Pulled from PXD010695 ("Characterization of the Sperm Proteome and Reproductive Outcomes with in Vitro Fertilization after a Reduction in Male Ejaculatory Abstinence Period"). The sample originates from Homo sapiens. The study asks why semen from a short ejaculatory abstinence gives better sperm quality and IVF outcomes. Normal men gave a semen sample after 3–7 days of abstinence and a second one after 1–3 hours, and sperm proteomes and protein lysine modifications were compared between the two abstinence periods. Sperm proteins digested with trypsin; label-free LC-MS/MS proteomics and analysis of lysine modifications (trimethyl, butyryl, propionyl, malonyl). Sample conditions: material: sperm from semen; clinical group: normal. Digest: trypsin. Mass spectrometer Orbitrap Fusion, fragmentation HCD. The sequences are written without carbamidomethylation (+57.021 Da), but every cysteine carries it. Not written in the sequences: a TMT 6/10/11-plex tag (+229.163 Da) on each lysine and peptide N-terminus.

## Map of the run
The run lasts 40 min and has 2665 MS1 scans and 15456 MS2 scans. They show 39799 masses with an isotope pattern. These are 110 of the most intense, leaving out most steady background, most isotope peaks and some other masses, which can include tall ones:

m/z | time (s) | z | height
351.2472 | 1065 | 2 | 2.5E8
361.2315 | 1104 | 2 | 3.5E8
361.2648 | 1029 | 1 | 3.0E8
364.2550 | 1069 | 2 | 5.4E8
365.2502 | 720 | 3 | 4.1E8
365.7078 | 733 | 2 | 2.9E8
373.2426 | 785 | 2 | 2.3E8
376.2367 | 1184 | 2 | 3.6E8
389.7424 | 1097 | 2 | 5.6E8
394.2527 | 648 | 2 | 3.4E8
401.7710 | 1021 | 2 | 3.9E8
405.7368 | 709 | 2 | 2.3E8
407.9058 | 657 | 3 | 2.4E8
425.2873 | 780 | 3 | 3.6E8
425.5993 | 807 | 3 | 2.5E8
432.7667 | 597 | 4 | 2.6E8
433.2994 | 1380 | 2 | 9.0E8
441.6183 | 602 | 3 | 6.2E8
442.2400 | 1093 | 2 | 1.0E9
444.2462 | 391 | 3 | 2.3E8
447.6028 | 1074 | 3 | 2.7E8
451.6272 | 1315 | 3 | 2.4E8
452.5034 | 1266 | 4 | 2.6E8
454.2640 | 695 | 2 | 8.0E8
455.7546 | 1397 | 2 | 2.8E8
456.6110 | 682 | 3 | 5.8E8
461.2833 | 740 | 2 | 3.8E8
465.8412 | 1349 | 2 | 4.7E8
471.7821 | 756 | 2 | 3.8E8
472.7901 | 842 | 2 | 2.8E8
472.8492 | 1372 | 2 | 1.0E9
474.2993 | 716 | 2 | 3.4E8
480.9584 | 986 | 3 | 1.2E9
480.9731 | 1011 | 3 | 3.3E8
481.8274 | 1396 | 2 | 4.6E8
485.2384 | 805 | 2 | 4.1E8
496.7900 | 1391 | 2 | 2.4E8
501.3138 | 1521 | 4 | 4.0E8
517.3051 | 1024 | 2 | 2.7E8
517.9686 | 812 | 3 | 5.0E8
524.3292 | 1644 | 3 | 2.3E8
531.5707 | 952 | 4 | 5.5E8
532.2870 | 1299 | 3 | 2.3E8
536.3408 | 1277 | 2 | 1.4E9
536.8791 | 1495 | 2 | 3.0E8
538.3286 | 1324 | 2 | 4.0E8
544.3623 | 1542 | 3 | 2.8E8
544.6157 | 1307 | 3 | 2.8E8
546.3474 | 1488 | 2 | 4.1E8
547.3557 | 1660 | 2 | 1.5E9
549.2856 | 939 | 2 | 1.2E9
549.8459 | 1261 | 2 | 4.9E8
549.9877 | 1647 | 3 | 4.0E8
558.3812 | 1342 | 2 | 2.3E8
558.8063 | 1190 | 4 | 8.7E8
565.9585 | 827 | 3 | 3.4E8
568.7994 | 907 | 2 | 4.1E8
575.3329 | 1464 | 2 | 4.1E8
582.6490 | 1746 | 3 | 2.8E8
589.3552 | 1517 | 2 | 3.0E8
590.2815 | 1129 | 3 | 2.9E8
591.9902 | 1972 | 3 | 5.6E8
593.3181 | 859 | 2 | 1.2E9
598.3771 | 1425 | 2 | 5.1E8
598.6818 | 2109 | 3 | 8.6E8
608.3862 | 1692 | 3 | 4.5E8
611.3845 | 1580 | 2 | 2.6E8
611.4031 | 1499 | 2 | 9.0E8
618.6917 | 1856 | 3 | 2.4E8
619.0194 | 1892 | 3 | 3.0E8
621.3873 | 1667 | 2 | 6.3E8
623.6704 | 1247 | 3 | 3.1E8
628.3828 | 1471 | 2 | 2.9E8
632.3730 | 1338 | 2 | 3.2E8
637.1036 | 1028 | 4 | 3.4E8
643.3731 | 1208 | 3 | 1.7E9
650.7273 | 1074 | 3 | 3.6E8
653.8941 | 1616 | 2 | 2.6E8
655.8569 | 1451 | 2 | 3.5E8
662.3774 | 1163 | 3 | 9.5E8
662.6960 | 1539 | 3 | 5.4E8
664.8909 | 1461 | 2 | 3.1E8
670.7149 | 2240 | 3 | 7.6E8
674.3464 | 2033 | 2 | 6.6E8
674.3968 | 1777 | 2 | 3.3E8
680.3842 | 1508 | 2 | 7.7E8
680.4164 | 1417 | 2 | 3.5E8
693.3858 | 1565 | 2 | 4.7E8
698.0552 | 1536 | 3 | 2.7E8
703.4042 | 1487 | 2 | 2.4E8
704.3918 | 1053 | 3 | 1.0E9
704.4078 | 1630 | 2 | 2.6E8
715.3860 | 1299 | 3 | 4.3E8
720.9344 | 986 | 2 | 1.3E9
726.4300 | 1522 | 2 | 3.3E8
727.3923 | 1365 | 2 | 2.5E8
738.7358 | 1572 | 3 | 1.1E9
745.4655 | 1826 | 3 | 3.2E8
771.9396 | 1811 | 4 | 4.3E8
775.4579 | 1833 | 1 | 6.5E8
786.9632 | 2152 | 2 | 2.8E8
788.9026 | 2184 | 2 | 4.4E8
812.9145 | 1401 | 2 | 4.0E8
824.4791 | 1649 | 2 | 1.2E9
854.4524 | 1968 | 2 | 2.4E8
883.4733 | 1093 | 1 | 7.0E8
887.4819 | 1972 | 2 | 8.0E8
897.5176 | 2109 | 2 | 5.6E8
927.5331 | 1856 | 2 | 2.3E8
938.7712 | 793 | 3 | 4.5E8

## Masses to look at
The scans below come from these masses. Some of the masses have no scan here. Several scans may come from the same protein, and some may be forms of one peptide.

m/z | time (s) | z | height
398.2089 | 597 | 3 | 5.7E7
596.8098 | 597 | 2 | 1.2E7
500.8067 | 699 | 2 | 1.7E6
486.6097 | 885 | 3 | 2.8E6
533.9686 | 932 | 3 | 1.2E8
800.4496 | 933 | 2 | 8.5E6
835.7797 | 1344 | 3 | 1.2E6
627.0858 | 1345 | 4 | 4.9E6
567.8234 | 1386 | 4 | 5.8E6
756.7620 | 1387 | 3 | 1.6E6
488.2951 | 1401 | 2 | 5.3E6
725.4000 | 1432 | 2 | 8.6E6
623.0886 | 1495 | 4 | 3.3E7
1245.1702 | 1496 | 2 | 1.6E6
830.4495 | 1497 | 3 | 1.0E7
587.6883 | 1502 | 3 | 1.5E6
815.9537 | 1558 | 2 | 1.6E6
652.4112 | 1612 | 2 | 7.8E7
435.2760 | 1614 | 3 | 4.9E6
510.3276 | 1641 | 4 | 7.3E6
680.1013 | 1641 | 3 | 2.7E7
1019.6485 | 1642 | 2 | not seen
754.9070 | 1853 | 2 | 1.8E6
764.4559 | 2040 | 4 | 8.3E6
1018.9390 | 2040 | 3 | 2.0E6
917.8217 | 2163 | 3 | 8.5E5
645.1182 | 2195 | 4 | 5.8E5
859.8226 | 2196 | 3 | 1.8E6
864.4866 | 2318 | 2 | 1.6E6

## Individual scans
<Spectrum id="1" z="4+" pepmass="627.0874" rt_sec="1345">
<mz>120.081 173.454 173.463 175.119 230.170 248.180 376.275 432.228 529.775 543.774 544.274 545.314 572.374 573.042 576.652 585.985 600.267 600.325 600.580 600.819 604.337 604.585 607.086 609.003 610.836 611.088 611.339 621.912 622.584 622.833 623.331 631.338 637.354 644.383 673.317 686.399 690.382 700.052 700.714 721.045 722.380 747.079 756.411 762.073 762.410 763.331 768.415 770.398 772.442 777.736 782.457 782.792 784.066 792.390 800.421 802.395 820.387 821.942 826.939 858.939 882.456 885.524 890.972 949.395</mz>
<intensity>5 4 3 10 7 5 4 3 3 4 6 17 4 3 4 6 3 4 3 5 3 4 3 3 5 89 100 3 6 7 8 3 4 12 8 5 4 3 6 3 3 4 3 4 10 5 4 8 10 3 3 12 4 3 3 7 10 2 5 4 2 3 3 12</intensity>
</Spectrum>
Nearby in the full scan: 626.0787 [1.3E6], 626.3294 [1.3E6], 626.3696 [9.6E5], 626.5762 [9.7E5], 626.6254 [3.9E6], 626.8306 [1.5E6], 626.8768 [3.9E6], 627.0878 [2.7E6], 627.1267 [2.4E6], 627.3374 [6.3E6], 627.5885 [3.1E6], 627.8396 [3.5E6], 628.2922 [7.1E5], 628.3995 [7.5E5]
Top hit: DSIVQLCTARPERPM(ox)AFLR
Posterior probability: 0.99
Fragment ions:
imm F 120.08
y1 175.12
whole tag 230.17
b2 432.23
b3 545.31
b13³⁺ 585.99
precursor-CH4SO⁴⁺ 611.09
precursor-CH4SO⁴⁺ 13C 611.34
precursor-H2O⁴⁺ 622.58
precursor-NH3⁴⁺ 622.83
b4 644.38
y6-CH4SO 686.40
y18³⁺ 721.05
y12-NH3²⁺ 722.38
b5 772.44
b18³⁺ 777.74
b12²⁺ 800.42
y13-NH3²⁺ 802.40
y14-NH3²⁺ 858.94
b6 885.52

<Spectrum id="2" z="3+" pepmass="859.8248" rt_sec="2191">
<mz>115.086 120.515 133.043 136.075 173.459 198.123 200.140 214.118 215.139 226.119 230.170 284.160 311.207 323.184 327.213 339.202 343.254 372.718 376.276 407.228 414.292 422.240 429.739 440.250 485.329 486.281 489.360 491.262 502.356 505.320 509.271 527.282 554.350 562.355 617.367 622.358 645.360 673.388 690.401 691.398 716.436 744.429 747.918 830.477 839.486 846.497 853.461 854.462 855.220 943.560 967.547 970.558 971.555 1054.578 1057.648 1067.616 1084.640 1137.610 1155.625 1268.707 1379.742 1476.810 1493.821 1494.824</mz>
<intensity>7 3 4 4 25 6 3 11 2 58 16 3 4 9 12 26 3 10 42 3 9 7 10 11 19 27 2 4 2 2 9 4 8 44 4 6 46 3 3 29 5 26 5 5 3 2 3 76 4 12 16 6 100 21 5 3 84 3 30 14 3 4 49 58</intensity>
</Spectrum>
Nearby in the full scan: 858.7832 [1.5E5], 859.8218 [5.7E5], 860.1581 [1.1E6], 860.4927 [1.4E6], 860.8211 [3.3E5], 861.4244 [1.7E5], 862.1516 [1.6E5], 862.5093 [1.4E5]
Top hit: LAACVNLIPQITSIYEWK
Posterior probability: 0.99
Fragment ions:
imm C(cam) 133.04
imm Y 136.08
int. PQ-CO 198.12
int. VN 214.12
int. IT 215.14
int. PQ 226.12
whole tag 230.17
int. IPQ 339.20
b1 343.25
y1 376.28
b2 414.29
int. PQIT 440.25
b3 485.33
int. PQITS 527.28
y2 562.36
a4 617.37
b4 645.36
y3-H2O 673.39
y3 691.40
a5 716.44
b5 744.43
y4 854.46
a7 943.56
y5 967.55
b7 971.56
y6 1054.58
b8-NH3 1067.62
b8 1084.64
y7-H2O 1137.61
y7 1155.63
y8 1268.71
y9-NH3 1379.74
y10 1493.82
y10 13C 1494.82

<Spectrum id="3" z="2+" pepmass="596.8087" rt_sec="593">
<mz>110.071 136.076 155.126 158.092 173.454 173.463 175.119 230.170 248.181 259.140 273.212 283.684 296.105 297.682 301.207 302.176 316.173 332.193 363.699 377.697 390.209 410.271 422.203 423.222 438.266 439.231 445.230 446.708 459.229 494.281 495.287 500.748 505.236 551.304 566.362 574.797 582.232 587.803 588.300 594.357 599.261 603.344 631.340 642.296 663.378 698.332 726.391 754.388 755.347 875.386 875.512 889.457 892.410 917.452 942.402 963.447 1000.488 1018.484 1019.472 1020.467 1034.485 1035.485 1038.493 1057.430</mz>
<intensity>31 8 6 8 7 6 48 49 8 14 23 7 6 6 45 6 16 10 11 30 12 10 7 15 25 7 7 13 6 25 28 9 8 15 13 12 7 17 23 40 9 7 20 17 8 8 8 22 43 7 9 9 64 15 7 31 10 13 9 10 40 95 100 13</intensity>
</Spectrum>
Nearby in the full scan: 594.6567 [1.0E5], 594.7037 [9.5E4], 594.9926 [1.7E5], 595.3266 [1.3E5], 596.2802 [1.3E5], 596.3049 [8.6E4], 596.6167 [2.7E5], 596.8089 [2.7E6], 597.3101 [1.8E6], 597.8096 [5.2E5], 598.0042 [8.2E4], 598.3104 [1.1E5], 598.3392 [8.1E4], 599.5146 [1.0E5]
Top hit: AHGVCYTR
Posterior probability: 0.99
Fragment ions:
imm H 110.07
imm Y 136.08
y1-NH3 158.09
y1 175.12
whole tag 230.17
y2-NH3 259.14
a1 273.21
b4²⁺ 297.68
b1 301.21
b5²⁺ 377.70
a2 410.27
y3-NH3 422.20
b2 438.27
y3 439.23
y7²⁺ 446.71
b6²⁺ 459.23
b3 495.29
b7-H2O²⁺ 500.75
a4 566.36
y4-NH3 582.23
precursor-H2O²⁺ 587.80
precursor-NH3²⁺ 588.30
b4 594.36
y4 599.26
y5 698.33
a5 726.39
b5 754.39
y6 755.35
y7-NH3 875.39
a6 889.46
y7 892.41
b6 917.45
b7-H2O 1000.49

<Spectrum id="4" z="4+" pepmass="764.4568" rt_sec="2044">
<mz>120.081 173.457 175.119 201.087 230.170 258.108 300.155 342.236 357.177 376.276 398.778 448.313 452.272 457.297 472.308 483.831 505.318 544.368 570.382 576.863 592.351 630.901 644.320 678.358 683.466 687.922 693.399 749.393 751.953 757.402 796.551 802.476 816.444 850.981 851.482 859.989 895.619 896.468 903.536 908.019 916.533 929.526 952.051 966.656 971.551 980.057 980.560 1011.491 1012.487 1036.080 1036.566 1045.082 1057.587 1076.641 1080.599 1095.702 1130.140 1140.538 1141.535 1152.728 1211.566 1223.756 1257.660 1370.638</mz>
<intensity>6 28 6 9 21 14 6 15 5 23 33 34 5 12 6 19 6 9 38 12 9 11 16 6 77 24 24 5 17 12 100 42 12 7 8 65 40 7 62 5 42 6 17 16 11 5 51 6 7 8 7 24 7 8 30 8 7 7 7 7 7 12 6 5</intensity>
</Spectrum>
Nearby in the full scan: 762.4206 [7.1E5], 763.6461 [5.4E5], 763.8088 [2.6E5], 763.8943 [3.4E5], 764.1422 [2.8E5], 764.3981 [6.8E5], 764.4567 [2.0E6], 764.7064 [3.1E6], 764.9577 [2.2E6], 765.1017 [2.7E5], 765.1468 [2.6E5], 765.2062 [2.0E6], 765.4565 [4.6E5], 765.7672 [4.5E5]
Top hit: LNIIIVAEGAIDTQNKPITSEK
Posterior probability: 0.99
Fragment ions:
int. AE 201.09
whole tag 230.17
int. AEG 258.11
int. VAE 300.16
int. VAEG 357.18
y1 376.28
y6²⁺ 452.27
b2 457.30
int. NK 472.31
y2 505.32
b3 570.38
y3 592.35
y7²⁺ 630.90
b4 683.47
y8²⁺ 687.92
y4 693.40
y9²⁺ 751.95
b5 796.55
y10²⁺ 802.48
y11-H2O²⁺ 850.98
y11-NH3²⁺ 851.48
y11²⁺ 859.99
b6 895.62
y6 903.54
y12-NH3²⁺ 908.02
y12²⁺ 916.53
y13²⁺ 952.05
b7 966.66
y14-H2O²⁺ 971.55
y14²⁺ 980.56
y15-H2O²⁺ 1036.08
y15-NH3²⁺ 1036.57
y15²⁺ 1045.08
b16²⁺ 1076.64
y16²⁺ 1080.60
b8 1095.70
y17²⁺ 1130.14
b9 1152.73
b10 1223.76

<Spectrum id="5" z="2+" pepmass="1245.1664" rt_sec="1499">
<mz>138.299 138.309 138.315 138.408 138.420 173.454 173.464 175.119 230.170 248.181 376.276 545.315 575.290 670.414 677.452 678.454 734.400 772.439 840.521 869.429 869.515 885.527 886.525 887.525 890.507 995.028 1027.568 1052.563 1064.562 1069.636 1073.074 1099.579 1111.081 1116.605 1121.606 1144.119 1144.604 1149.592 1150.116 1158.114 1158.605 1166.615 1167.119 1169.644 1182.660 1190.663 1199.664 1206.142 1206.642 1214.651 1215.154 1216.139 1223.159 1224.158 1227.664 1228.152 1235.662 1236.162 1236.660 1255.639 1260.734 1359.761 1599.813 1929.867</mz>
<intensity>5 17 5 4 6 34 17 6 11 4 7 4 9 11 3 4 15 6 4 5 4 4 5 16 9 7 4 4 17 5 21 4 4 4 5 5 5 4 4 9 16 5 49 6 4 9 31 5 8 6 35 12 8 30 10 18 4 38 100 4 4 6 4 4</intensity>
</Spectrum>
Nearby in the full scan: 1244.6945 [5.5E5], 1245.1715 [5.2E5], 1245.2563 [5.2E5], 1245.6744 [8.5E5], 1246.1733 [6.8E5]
Relative to scan 1, this peptide measures about 16.00 Da lighter. Recurring here: scan 1's b3, b5, b6 and y1.
Top hit: DSIVQLCTARPERPMAFLR
Posterior probability: 0.90
Fragment ions:
y1 175.12
whole tag 230.17
b3 545.32
y6 734.40
b5 772.44
b6 885.53
y7 890.51
y18-NH3²⁺ 1064.56
y18²⁺ 1073.07
y9-NH3 1099.58
y9 1116.61
b18-NH3²⁺ 1149.59
b18²⁺ 1158.11
precursor-H2O²⁺ 1236.16
precursor-NH3²⁺ 1236.66
b12 1599.81

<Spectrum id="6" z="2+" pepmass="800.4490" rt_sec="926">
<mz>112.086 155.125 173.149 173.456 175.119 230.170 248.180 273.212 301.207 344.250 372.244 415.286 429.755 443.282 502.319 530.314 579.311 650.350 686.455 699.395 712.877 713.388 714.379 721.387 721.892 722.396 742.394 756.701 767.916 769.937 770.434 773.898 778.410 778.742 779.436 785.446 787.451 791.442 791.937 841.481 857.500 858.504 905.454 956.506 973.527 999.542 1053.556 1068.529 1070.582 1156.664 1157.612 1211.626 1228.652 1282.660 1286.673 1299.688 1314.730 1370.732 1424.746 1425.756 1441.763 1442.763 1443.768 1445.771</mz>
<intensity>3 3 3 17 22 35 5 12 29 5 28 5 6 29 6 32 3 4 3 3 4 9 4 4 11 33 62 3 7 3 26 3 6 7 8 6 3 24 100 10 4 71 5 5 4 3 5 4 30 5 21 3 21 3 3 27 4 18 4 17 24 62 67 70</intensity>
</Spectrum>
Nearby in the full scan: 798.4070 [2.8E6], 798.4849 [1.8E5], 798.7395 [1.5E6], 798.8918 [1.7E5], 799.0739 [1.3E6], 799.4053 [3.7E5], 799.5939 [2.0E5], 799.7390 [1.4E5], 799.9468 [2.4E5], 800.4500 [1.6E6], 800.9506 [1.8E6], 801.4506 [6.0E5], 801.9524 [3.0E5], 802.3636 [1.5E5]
Top hit: AAASPDYYKR
Posterior probability: 0.99
Fragment ions:
imm R-NH3 112.09
y1 175.12
whole tag 230.17
a1 273.21
b1 301.21
a2 344.25
b2 372.24
a3 415.29
b3 443.28
a4 502.32
b4 530.31
y7²⁺ 579.31
y9²⁺ 650.35
b9²⁺ 713.39
b6 742.39
precursor-H2O²⁺ 791.44
precursor-NH3²⁺ 791.94
y4-NH3 841.48
y4 858.50
b7 905.45
y5-NH3 956.51
y5 973.53
y6-NH3 1053.56
b8 1068.53
y6 1070.58
y7 1157.61
y8-NH3 1211.63
y8 1228.65
y9-NH3 1282.66
y9 1299.69

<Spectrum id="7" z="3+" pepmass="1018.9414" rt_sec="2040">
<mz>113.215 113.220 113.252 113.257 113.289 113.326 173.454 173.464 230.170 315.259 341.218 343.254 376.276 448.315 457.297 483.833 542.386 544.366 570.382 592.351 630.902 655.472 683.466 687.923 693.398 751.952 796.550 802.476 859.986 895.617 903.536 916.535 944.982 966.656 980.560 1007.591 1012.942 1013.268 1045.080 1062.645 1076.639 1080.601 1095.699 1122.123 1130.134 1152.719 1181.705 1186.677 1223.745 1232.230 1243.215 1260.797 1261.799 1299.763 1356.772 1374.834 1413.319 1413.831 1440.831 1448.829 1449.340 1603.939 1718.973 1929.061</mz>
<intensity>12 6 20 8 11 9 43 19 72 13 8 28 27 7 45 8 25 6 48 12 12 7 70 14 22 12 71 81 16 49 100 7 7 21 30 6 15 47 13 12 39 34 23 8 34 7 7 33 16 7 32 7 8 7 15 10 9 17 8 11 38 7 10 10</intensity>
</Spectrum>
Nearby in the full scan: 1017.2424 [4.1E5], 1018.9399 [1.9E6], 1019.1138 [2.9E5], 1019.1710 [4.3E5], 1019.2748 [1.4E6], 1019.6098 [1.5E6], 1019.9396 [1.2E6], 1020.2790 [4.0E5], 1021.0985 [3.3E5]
The same neutral mass as scan 4, at another charge and at about the same time. The peaks in common include scan 4's y9²⁺, y10²⁺, y11²⁺, y12²⁺, y14²⁺, y15²⁺, y16²⁺ and y17²⁺.
Top hit: LNIIIVAEGAIDTQNKPITSEK
Posterior probability: 0.99
Fragment ions:
whole tag 230.17
a1 315.26
int. NII 341.22
b1 343.25
y1 376.28
b2 457.30
a3 542.39
b3 570.38
y3 592.35
y7²⁺ 630.90
a4 655.47
b4 683.47
y8²⁺ 687.92
y4 693.40
y9²⁺ 751.95
b5 796.55
y10²⁺ 802.48
y11²⁺ 859.99
b6 895.62
y6 903.54
y12²⁺ 916.54
b7 966.66
y14²⁺ 980.56
precursor-H2O³⁺ 1012.94
precursor-NH3³⁺ 1013.27
y15²⁺ 1045.08
b16²⁺ 1076.64
y16²⁺ 1080.60
b8 1095.70
y17²⁺ 1130.13
b9 1152.72
b18²⁺ 1181.71
y18²⁺ 1186.68
b19²⁺ 1232.23
y19²⁺ 1243.22
y7 1260.80
y7 13C 1261.80
y20²⁺ 1299.76
y21²⁺ 1356.77
y8 1374.83
y10 1603.94
y11 1718.97

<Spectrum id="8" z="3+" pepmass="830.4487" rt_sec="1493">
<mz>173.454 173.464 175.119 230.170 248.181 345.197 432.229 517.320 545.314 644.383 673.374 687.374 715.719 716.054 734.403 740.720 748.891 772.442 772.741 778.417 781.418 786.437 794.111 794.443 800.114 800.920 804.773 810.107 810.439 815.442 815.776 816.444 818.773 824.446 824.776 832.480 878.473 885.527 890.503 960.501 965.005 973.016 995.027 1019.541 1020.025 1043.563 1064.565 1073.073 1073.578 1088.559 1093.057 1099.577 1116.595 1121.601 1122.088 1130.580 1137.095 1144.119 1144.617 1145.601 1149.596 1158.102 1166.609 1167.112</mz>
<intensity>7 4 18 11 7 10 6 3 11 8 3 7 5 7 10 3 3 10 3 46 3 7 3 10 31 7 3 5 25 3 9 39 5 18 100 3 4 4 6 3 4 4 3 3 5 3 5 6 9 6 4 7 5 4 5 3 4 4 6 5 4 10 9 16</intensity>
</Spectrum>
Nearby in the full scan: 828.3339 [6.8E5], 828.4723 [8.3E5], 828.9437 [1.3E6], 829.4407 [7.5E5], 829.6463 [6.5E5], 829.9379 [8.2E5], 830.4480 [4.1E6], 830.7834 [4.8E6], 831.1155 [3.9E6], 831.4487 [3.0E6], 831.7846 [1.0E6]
Same neutral mass as scan 5, at another charge and at about the same time. The peaks in common include that scan's b3, b5, b6, y1, y6, y7, y9 and y18²⁺.
Top hit: DSIVQLCTARPERPMAFLR
Posterior probability: 0.99
Fragment ions:
y1 175.12
whole tag 230.17
b1 345.20
b2 432.23
a3 517.32
b3 545.31
b4 644.38
b10²⁺ 687.37
y18³⁺ 715.72
y18³⁺ 13C 716.05
y6 734.40
b5 772.44
precursor-H2O³⁺ 824.45
precursor-NH3³⁺ 824.78
b13²⁺ 878.47
b6 885.53
y7 890.50
y16²⁺ 973.02
y8 1019.54
y18-NH3²⁺ 1064.57
y18²⁺ 1073.07
y18²⁺ 13C 1073.58
b17-NH3²⁺ 1093.06
y9-NH3 1099.58
y9 1116.60
b18-NH3²⁺ 1149.60

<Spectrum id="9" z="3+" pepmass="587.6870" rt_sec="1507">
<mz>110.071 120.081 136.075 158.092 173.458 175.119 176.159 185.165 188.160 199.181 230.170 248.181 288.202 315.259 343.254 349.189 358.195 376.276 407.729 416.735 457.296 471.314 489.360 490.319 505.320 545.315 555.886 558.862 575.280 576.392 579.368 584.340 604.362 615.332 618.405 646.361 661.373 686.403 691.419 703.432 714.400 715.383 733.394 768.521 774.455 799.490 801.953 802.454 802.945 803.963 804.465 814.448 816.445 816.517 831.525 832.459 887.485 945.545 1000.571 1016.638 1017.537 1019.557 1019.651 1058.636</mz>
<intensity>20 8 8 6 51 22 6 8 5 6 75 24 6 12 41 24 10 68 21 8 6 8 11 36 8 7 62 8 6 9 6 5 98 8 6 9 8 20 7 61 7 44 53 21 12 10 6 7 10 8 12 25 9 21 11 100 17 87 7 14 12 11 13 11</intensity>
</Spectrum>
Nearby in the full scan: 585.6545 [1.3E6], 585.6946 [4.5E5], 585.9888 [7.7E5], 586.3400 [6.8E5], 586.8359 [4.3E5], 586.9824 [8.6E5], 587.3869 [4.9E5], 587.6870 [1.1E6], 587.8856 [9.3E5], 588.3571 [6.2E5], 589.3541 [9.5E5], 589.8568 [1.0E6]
Top hit: DVTTSVLIVNNK
Posterior probability: 0.99
Fragment ions:
whole tag 230.17
y1 376.28
y2 490.32
b3 545.32
y3 604.36
b4 646.36
y4-NH3 686.40
y4 703.43
b5-H2O 715.38
b5 733.39
y5-NH3 799.49
a6 804.47
b6-H2O 814.45
y5 816.52
b6 832.46
b7 945.55
b8 1058.64

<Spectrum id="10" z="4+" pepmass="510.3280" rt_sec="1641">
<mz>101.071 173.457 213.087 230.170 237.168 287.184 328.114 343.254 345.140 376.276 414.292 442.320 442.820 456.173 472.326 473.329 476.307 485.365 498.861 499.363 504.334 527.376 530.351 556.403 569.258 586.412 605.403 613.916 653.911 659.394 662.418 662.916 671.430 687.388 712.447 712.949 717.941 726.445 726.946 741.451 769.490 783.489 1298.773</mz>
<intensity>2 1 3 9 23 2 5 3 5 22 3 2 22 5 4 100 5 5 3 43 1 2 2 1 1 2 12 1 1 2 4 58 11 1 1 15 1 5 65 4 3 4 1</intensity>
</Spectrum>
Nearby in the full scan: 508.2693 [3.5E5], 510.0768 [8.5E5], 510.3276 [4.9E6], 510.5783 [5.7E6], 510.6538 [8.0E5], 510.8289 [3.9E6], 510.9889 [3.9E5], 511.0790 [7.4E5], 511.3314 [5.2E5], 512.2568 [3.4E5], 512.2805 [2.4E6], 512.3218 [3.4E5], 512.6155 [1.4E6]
Top hit: LAIKLPDDQIPK
Posterior probability: 0.99
Fragment ions:
imm Q 101.07
int. PD 213.09
whole tag 230.17
y2²⁺ 237.17
int. PDD 328.11
b1 343.25
y1 376.28
b2 414.29
b4²⁺ 442.82
int. PDDQ 456.17
y2 473.33
b5²⁺ 499.36
b3 527.38
int. PDDQI 569.26
y3 586.41
b7²⁺ 605.40
b8-H2O²⁺ 653.91
b8²⁺ 662.92
b9-H2O²⁺ 717.94
b9²⁺ 726.95
b10²⁺ 783.49

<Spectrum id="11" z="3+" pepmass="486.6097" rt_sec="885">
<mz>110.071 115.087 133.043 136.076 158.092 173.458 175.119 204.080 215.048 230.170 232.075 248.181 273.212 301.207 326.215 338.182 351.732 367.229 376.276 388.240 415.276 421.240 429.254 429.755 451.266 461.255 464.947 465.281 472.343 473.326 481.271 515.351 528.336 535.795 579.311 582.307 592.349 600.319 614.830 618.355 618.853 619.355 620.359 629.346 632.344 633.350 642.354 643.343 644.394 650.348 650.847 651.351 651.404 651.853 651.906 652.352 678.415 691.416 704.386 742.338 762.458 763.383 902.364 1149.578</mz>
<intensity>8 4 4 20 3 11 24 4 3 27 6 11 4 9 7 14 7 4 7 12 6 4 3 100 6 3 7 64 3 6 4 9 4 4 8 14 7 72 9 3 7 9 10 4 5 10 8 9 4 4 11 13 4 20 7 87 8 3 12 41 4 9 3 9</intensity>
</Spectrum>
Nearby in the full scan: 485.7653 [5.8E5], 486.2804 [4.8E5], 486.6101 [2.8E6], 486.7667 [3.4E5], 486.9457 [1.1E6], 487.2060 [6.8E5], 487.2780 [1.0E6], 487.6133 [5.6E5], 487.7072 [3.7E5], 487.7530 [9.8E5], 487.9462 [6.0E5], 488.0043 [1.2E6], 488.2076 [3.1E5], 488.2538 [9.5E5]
Relative to scan 6, the neutral mass is about 142.08 Da lighter. The peaks in common include scan 6's b1, y1 and y7²⁺. Shifted by that mass, divided by the ion's charge: that scan's b4 to 388.24 (b2 here), b6 to 600.32 (b4 here), b7 to 763.38 (b5 here), b9²⁺ to 642.35 (b7²⁺ here).
Top hit: ASPDYYKR
Posterior probability: 0.95
Fragment ions:
imm Y 136.08
y1-NH3 158.09
y1 175.12
whole tag 230.17
a1 273.21
b1 301.21
b2 388.24
y4-NH3²⁺ 421.24
y4²⁺ 429.76
y2-NH3 515.35
y6²⁺ 535.80
y7²⁺ 579.31
b4-H2O 582.31
b4 600.32
b7-H2O²⁺ 633.35
b7²⁺ 642.35
y3-NH3 678.42
b5 763.38

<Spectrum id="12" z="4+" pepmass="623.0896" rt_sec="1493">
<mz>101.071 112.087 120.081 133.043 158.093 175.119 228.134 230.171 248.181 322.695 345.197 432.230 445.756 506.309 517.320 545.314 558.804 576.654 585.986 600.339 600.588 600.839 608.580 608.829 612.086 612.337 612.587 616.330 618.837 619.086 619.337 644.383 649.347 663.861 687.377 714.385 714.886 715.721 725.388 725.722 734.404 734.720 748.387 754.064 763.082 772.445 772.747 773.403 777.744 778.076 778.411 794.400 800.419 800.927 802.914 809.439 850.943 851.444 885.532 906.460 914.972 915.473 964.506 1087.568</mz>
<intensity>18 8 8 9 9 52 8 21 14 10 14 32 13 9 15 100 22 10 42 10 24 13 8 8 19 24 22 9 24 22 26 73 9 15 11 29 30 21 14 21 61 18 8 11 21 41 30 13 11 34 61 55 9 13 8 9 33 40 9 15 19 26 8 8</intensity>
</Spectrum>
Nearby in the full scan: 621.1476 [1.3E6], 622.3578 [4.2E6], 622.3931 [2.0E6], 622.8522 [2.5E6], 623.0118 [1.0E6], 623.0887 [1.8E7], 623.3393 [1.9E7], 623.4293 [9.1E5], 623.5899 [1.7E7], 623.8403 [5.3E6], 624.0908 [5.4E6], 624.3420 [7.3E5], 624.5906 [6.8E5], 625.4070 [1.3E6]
Same neutral mass as scan 8, in a different charge state and at about the same time. The peaks in common include scan 8's b3, b4, b5, b6, b10²⁺, y1, y6 and y18³⁺.
Top hit: DSIVQLCTARPERPMAFLR
Posterior probability: 0.99
Fragment ions:
imm Q 101.07
imm R-NH3 112.09
imm F 120.08
imm C(cam) 133.04
y1-NH3 158.09
y1 175.12
int. VQ 228.13
whole tag 230.17
b1 345.20
b2 432.23
y7²⁺ 445.76
y4 506.31
a3 517.32
b3 545.31
y9²⁺ 558.80
b13³⁺ 585.99
precursor-NH3⁴⁺ 618.84
precursor-NH3⁴⁺ 13C 619.09
precursor-NH3⁴⁺ 13C2 619.34
b4 644.38
y11-NH3²⁺ 663.86
b10²⁺ 687.38
y12-NH3²⁺ 714.39
y12-NH3²⁺ 13C 714.89
y18³⁺ 715.72
y6 734.40
b17³⁺ 734.72
b5 772.45
y13-NH3²⁺ 794.40
b12²⁺ 800.42
b12²⁺ 13C 800.93
y13²⁺ 802.91
y14-NH3²⁺ 850.94
y14-NH3²⁺ 13C 851.44
b6 885.53
y15-NH3²⁺ 914.97
y15-NH3²⁺ 13C 915.47
y16-NH3²⁺ 964.51

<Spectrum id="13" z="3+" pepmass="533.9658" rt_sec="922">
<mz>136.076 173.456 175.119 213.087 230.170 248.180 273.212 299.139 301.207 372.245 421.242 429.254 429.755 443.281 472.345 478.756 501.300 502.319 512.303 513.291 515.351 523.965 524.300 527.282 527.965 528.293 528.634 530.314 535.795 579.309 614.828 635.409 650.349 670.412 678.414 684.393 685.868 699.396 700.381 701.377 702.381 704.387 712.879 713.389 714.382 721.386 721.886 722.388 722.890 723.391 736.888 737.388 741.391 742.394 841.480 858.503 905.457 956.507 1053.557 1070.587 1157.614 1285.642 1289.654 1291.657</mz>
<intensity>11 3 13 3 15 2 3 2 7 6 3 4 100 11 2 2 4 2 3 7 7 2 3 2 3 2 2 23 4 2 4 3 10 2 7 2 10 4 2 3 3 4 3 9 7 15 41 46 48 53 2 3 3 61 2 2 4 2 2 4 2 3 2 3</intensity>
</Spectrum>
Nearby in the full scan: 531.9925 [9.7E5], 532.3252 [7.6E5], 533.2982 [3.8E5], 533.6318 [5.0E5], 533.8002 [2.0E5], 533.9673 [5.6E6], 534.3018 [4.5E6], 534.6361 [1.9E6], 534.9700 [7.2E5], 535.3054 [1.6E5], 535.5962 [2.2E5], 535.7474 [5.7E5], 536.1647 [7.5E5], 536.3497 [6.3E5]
Same neutral mass as scan 6, at another charge and at about the same time. The peaks in common include scan 6's b7, b9²⁺, y1, y4, y6, y7, y7²⁺ and y9²⁺.
Top hit: AAASPDYYKR
Posterior probability: 0.90
Fragment ions:
imm Y 136.08
y1 175.12
int. PD 213.09
whole tag 230.17
a1 273.21
b1 301.21
b2 372.25
y4-NH3²⁺ 421.24
y4²⁺ 429.76
b3 443.28
y5-NH3²⁺ 478.76
a4 502.32
b4-H2O 512.30
y2-NH3 515.35
y6-NH3²⁺ 527.28
precursor-H2O³⁺ 527.97
precursor-NH3³⁺ 528.29
b4 530.31
y6²⁺ 535.80
y7²⁺ 579.31
y8²⁺ 614.83
y9²⁺ 650.35
y3-NH3 678.41
int. YYK 684.39
b9-H2O²⁺ 704.39
b9²⁺ 713.39
b6 742.39
y4-NH3 841.48
y4 858.50
b7 905.46
y5-NH3 956.51
y6-NH3 1053.56
y6 1070.59
y7 1157.61

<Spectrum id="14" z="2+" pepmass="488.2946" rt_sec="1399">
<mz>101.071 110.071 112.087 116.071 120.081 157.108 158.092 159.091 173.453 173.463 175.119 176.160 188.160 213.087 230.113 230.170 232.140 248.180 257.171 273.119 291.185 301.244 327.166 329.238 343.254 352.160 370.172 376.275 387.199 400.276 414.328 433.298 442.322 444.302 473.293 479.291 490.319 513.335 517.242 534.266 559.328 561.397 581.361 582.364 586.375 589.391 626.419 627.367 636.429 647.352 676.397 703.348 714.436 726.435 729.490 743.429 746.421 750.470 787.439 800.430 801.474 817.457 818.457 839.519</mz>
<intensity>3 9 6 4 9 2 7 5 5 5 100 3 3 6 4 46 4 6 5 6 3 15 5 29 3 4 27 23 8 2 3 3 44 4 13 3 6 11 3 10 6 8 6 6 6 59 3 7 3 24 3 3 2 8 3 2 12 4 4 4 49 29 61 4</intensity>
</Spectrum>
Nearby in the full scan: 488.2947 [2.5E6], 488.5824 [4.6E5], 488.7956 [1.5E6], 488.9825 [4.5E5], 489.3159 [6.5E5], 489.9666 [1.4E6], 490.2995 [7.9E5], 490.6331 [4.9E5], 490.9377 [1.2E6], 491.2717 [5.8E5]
Top hit: none found

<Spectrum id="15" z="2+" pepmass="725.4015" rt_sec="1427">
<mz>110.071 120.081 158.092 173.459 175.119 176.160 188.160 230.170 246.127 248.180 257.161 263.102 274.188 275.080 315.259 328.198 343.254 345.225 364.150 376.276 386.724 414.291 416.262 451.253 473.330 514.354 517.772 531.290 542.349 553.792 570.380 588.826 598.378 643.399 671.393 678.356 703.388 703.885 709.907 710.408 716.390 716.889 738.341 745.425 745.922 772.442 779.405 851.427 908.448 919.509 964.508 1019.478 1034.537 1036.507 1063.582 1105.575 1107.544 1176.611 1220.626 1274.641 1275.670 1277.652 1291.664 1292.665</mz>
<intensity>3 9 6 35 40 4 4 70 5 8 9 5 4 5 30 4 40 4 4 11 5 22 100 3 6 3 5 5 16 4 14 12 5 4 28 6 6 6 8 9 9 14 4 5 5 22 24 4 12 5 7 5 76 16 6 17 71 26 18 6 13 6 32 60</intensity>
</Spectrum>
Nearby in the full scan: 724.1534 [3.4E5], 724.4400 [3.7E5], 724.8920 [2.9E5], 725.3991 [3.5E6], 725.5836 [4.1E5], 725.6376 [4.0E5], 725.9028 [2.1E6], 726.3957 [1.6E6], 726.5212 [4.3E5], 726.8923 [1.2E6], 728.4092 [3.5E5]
Top hit: IAQETFDAAVR
Posterior probability: 0.99
Fragment ions:
imm F 120.08
y1-NH3 158.09
y1 175.12
whole tag 230.17
y2-NH3 257.16
int. FD 263.10
y2 274.19
a1 315.26
y3-NH3 328.20
b1 343.25
y3 345.23
int. TFD 364.15
b2 414.29
y4 416.26
a3 514.35
y5 531.29
b3 542.35
a4 643.40
b4 671.39
y6 678.36
precursor-H2O²⁺ 716.39
precursor-NH3²⁺ 716.89
b5 772.44
y7 779.41
y8 908.45
b6 919.51
y9-NH3 1019.48
b7 1034.54
y9 1036.51
b8 1105.58
y10 1107.54
b9 1176.61
b10 1275.67

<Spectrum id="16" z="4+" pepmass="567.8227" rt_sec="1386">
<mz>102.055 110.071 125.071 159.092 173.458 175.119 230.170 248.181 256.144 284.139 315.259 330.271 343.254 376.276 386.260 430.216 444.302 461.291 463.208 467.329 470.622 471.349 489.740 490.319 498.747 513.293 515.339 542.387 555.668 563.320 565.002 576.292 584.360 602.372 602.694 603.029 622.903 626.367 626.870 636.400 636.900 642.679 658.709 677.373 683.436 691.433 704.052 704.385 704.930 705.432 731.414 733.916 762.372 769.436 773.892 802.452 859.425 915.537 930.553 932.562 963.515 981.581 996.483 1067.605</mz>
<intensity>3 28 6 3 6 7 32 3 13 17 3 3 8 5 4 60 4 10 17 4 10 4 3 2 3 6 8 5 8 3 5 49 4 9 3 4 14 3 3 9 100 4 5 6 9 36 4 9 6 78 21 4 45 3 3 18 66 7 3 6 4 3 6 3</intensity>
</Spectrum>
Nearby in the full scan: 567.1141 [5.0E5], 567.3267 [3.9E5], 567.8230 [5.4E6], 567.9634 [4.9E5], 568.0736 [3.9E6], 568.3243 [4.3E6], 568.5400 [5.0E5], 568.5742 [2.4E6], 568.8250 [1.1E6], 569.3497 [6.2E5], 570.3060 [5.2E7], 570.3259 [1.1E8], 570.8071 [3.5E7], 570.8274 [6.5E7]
Top hit: ITASEALKHPWICQR
Posterior probability: 0.99
Fragment ions:
imm E 102.06
imm H 110.07
imm W 159.09
y1 175.12
whole tag 230.17
int. PW-CO 256.14
int. PW 284.14
a1 315.26
b1 343.25
y6²⁺ 430.22
b2 444.30
y3 463.21
b9³⁺ 470.62
int. LK 471.35
y7²⁺ 498.75
y10³⁺ 513.29
b3 515.34
int. ALK 542.39
precursor-H2O⁴⁺ 563.32
b11³⁺ 565.00
y4 576.29
b4-H2O 584.36
b4 602.37
b12³⁺ 602.69
b12³⁺ 13C 603.03
b8²⁺ 636.90
y14³⁺ 642.68
y8²⁺ 677.37
b9²⁺ 705.43
b5 731.41
y9²⁺ 733.92
y5 762.37
y10²⁺ 769.44
b6 802.45
y6 859.43
b7 915.54
y14²⁺ 963.52
y7 996.48

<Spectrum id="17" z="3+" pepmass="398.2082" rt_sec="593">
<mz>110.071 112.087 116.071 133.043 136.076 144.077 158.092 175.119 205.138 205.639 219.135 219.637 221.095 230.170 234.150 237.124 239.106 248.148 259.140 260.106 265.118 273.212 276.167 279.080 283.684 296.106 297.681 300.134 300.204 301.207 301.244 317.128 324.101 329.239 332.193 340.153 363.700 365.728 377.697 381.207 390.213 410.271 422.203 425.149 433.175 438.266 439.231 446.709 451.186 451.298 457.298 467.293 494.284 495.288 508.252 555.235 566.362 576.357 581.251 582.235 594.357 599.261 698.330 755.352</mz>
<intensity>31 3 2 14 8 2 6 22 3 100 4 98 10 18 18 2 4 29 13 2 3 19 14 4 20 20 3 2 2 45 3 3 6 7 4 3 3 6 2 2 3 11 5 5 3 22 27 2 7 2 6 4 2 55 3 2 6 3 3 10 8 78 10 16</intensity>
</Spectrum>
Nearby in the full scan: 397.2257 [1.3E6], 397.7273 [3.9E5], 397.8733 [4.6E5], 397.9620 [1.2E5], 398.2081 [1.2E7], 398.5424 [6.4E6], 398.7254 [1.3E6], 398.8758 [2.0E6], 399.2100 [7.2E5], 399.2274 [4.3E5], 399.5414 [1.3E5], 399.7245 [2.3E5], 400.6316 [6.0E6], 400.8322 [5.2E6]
The same neutral mass as scan 3, in a different charge state and at about the same time. Recurring here: that scan's b4²⁺, b5²⁺, y1, y3, y4, y5, y6 and y7²⁺.
Top hit: AHGVCYTR
Posterior probability: 0.99
Fragment ions:
imm H 110.07
imm R-NH3 112.09
imm C(cam) 133.04
imm Y 136.08
y1-NH3 158.09
y1 175.12
b2²⁺ 219.64
whole tag 230.17
int. YT-CO 237.12
b3²⁺ 248.15
y2-NH3 259.14
int. VC 260.11
int. YT 265.12
a1 273.21
y2 276.17
int. CY-CO 296.11
b4²⁺ 297.68
y4²⁺ 300.13
b1 301.21
int. GVC 317.13
int. CY 324.10
b5²⁺ 377.70
a2 410.27
y3-NH3 422.20
int. CYT 425.15
b2 438.27
y3 439.23
y7²⁺ 446.71
a3 467.29
b3 495.29
a4 566.36
y4-H2O 581.25
y4-NH3 582.24
b4 594.36
y4 599.26
y5 698.33
y6 755.35

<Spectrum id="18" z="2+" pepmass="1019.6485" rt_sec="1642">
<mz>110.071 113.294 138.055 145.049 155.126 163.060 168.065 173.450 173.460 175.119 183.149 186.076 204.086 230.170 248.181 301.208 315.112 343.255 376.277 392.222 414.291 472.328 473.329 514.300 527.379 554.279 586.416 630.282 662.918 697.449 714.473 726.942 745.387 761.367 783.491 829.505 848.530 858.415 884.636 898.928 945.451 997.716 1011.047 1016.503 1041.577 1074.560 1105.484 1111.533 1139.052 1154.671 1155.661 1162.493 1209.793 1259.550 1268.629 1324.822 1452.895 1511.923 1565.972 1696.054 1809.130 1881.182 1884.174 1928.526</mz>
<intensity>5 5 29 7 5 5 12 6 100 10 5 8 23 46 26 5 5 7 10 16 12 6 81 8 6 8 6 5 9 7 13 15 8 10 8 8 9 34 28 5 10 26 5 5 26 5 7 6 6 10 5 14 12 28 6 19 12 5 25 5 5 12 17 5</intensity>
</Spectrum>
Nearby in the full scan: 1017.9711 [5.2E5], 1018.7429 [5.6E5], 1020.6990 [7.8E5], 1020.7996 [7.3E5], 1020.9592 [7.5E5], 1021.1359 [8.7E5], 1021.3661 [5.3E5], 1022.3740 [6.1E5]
The same neutral mass as scan 10, in a different charge state and at about the same time. The peaks in common include scan 10's b2, b3, b8²⁺, b9²⁺, b10²⁺, y1, y2 and y3.
Top hit: LAIKLPDDQIPK
Posterior probability: 0.99
Fragment ions:
whole tag 230.17
b1 343.26
y1 376.28
b2 414.29
y2 473.33
b3 527.38
y3 586.42
b8²⁺ 662.92
y4-NH3 697.45
y4 714.47
b9²⁺ 726.94
b10²⁺ 783.49
y5 829.51
y11²⁺ 848.53
b4 884.64
b5 997.72
y7 1041.58
y8 1154.67
b7 1209.79
b8 1324.82
b9 1452.90
y9 1511.92
b10 1565.97
y11 1696.05

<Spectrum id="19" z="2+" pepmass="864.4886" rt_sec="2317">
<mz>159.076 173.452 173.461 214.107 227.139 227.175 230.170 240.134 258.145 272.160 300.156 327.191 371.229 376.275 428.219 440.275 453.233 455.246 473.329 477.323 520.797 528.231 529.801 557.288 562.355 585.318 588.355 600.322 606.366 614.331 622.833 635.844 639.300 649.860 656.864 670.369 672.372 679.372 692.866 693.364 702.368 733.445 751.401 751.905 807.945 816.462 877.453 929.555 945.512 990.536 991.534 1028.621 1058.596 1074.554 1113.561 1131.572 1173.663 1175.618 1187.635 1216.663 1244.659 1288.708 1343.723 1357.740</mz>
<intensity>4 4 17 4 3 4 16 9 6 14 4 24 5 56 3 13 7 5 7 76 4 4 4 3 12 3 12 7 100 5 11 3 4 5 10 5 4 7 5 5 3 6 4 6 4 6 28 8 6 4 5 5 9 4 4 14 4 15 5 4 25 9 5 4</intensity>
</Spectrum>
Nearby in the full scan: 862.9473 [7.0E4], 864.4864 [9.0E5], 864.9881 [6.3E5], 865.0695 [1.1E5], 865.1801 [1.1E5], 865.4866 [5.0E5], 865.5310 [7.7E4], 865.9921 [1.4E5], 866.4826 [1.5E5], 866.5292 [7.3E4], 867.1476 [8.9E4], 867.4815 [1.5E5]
Top hit: unassigned

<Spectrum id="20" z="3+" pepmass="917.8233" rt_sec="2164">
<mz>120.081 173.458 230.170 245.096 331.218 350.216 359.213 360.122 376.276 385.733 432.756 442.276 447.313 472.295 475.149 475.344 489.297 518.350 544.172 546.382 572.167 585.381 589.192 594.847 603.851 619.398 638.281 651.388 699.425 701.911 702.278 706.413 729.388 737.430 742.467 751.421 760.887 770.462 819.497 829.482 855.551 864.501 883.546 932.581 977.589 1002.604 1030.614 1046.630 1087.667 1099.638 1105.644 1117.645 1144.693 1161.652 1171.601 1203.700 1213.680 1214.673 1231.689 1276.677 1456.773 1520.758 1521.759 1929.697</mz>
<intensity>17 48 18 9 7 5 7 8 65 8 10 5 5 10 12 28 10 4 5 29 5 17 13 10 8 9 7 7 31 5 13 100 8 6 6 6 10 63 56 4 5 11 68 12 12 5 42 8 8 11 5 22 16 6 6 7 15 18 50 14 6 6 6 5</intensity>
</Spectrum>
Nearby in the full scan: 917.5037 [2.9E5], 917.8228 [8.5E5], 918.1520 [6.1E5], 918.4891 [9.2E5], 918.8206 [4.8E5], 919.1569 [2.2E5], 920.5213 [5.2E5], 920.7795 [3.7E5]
Top hit: ELLNALFSNPM(ox)DDNLICAVK
Posterior probability: 0.99
Fragment ions:
imm F 120.08
whole tag 230.17
int. PM(ox) 245.10
a1 331.22
b1 359.21
int. PM(ox)D 360.12
y1 376.28
b2 472.30
int. PM(ox)DD 475.15
y2 475.34
y3 546.38
b3 585.38
int. PM(ox)DDN 589.19
b4 699.43
int. PM(ox)DDNL 702.28
y4 706.41
a5 742.47
y11²⁺ 760.89
b5 770.46
y5 819.50
a6 855.55
b6 883.55
y6 932.58
b7 1030.61
y7 1046.63
b8-H2O 1099.64
b8 1117.65
y8 1161.65
a9 1203.70
b9-H2O 1213.68
b9-NH3 1214.67
b9 1231.69
y9 1276.68
y11-CH4SO 1456.77
y11 1520.76
y11 13C 1521.76

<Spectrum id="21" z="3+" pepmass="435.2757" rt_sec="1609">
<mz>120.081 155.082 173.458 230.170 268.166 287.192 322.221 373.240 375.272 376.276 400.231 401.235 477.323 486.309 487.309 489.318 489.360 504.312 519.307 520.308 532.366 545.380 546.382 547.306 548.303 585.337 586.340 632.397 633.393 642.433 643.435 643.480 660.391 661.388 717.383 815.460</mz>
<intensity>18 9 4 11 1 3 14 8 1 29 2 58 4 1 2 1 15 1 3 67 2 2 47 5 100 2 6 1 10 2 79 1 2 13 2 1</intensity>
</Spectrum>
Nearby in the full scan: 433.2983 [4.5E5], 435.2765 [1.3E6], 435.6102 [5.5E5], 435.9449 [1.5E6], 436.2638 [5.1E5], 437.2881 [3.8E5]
Top hit: GNFIPGLK
Posterior probability: 0.99
Fragment ions:
imm F 120.08
int. PG 155.08
whole tag 230.17
int. IPG 268.17
b1 287.19
y4²⁺ 322.22
a2 373.24
y1 376.28
b2 401.24
y2 489.36
a3 520.31
y3 546.38
b3 548.30
a4 633.39
y4 643.44
b4 661.39
b6 815.46

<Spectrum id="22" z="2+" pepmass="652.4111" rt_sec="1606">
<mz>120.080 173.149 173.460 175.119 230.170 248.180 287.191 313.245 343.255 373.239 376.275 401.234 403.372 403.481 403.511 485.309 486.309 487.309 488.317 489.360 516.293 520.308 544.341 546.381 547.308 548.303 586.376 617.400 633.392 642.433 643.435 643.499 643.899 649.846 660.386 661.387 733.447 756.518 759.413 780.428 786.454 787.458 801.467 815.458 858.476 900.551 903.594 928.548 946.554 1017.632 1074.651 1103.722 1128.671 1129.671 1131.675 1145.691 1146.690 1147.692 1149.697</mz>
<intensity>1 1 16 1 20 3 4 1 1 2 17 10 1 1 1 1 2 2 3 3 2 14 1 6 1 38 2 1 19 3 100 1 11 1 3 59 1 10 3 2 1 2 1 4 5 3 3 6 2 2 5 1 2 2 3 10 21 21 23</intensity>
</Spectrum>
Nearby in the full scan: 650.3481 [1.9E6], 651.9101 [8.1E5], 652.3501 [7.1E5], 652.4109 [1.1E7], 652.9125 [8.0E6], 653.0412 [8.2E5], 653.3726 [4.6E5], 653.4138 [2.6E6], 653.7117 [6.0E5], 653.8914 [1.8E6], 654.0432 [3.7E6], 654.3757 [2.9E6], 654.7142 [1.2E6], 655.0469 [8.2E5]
Same neutral mass as scan 21, in a different charge state and at about the same time. The peaks in common include scan 21's b2, b3, b4, b6, y1, y2, y3 and y4.
Top hit: GNFIPGLK
Posterior probability: 0.99
Fragment ions:
imm F 120.08
whole tag 230.17
b1 287.19
a2 373.24
y1 376.28
b2 401.23
y2 489.36
a3 520.31
y3 546.38
b3 548.30
a4 633.39
y4 643.44
precursor-NH3²⁺ 643.90
b4 661.39
y5 756.52
b6 815.46
a7 900.55
y6 903.59
b7 928.55
y7 1017.63

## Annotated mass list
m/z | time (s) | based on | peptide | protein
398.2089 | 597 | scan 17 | AHGVCYTR | PDHA2
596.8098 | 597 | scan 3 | AHGVCYTR | PDHA2
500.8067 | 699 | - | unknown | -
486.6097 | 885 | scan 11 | ASPDYYKR | PDHA2
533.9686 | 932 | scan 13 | AAASPDYYKR | PDHA2
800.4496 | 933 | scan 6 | AAASPDYYKR | PDHA2
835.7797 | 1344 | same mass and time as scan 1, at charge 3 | DSIVQLCTARPERPM(ox)AFLR | PRKAR1A
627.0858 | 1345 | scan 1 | DSIVQLCTARPERPM(ox)AFLR | PRKAR1A
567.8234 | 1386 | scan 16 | ITASEALKHPWICQR | CAMK2D
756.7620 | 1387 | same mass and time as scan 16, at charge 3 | ITASEALKHPWICQR | CAMK2D
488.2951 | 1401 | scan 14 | unknown | -
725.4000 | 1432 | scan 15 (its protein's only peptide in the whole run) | IAQETFDAAVR | ARMC6 (rests on one peptide)
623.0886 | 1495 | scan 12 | DSIVQLCTARPERPMAFLR | PRKAR1A
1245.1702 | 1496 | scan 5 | DSIVQLCTARPERPMAFLR | PRKAR1A
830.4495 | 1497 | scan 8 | DSIVQLCTARPERPMAFLR | PRKAR1A
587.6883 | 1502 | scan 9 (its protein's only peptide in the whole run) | DVTTSVLIVNNK | GNMT (rests on one peptide)
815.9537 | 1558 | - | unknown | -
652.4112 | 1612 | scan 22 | GNFIPGLK | PDHA2
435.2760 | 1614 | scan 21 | GNFIPGLK | PDHA2
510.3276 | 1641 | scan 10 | LAIKLPDDQIPK | PFKP
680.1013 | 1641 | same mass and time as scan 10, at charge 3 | LAIKLPDDQIPK | PFKP
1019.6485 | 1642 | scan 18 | LAIKLPDDQIPK | PFKP
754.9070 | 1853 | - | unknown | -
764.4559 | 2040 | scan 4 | LNIIIVAEGAIDTQNKPITSEK | PFKP
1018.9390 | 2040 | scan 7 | LNIIIVAEGAIDTQNKPITSEK | PFKP
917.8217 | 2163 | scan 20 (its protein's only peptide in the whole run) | ELLNALFSNPM(ox)DDNLICAVK | PAIP1 (rests on one peptide)
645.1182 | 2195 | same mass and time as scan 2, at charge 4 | LAACVNLIPQITSIYEWK | CUTA
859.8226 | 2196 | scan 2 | LAACVNLIPQITSIYEWK | CUTA
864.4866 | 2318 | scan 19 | unknown | -

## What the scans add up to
- Scans 3, 6, 11, 13, 17, 21 and 22: 4 peptides of Pyruvate dehydrogenase E1 component subunit alpha, testis-specific form, mitochondrial (PDHA2, P29803). These scans cover residues 118-125 and 234-251 of its 388 residues.
- Scans 4, 7, 10 and 18: 2 peptides of ATP-dependent 6-phosphofructokinase, platelet type (PFKP, Q01813). These scans cover residues 266-287 and 397-408 of its 784 residues.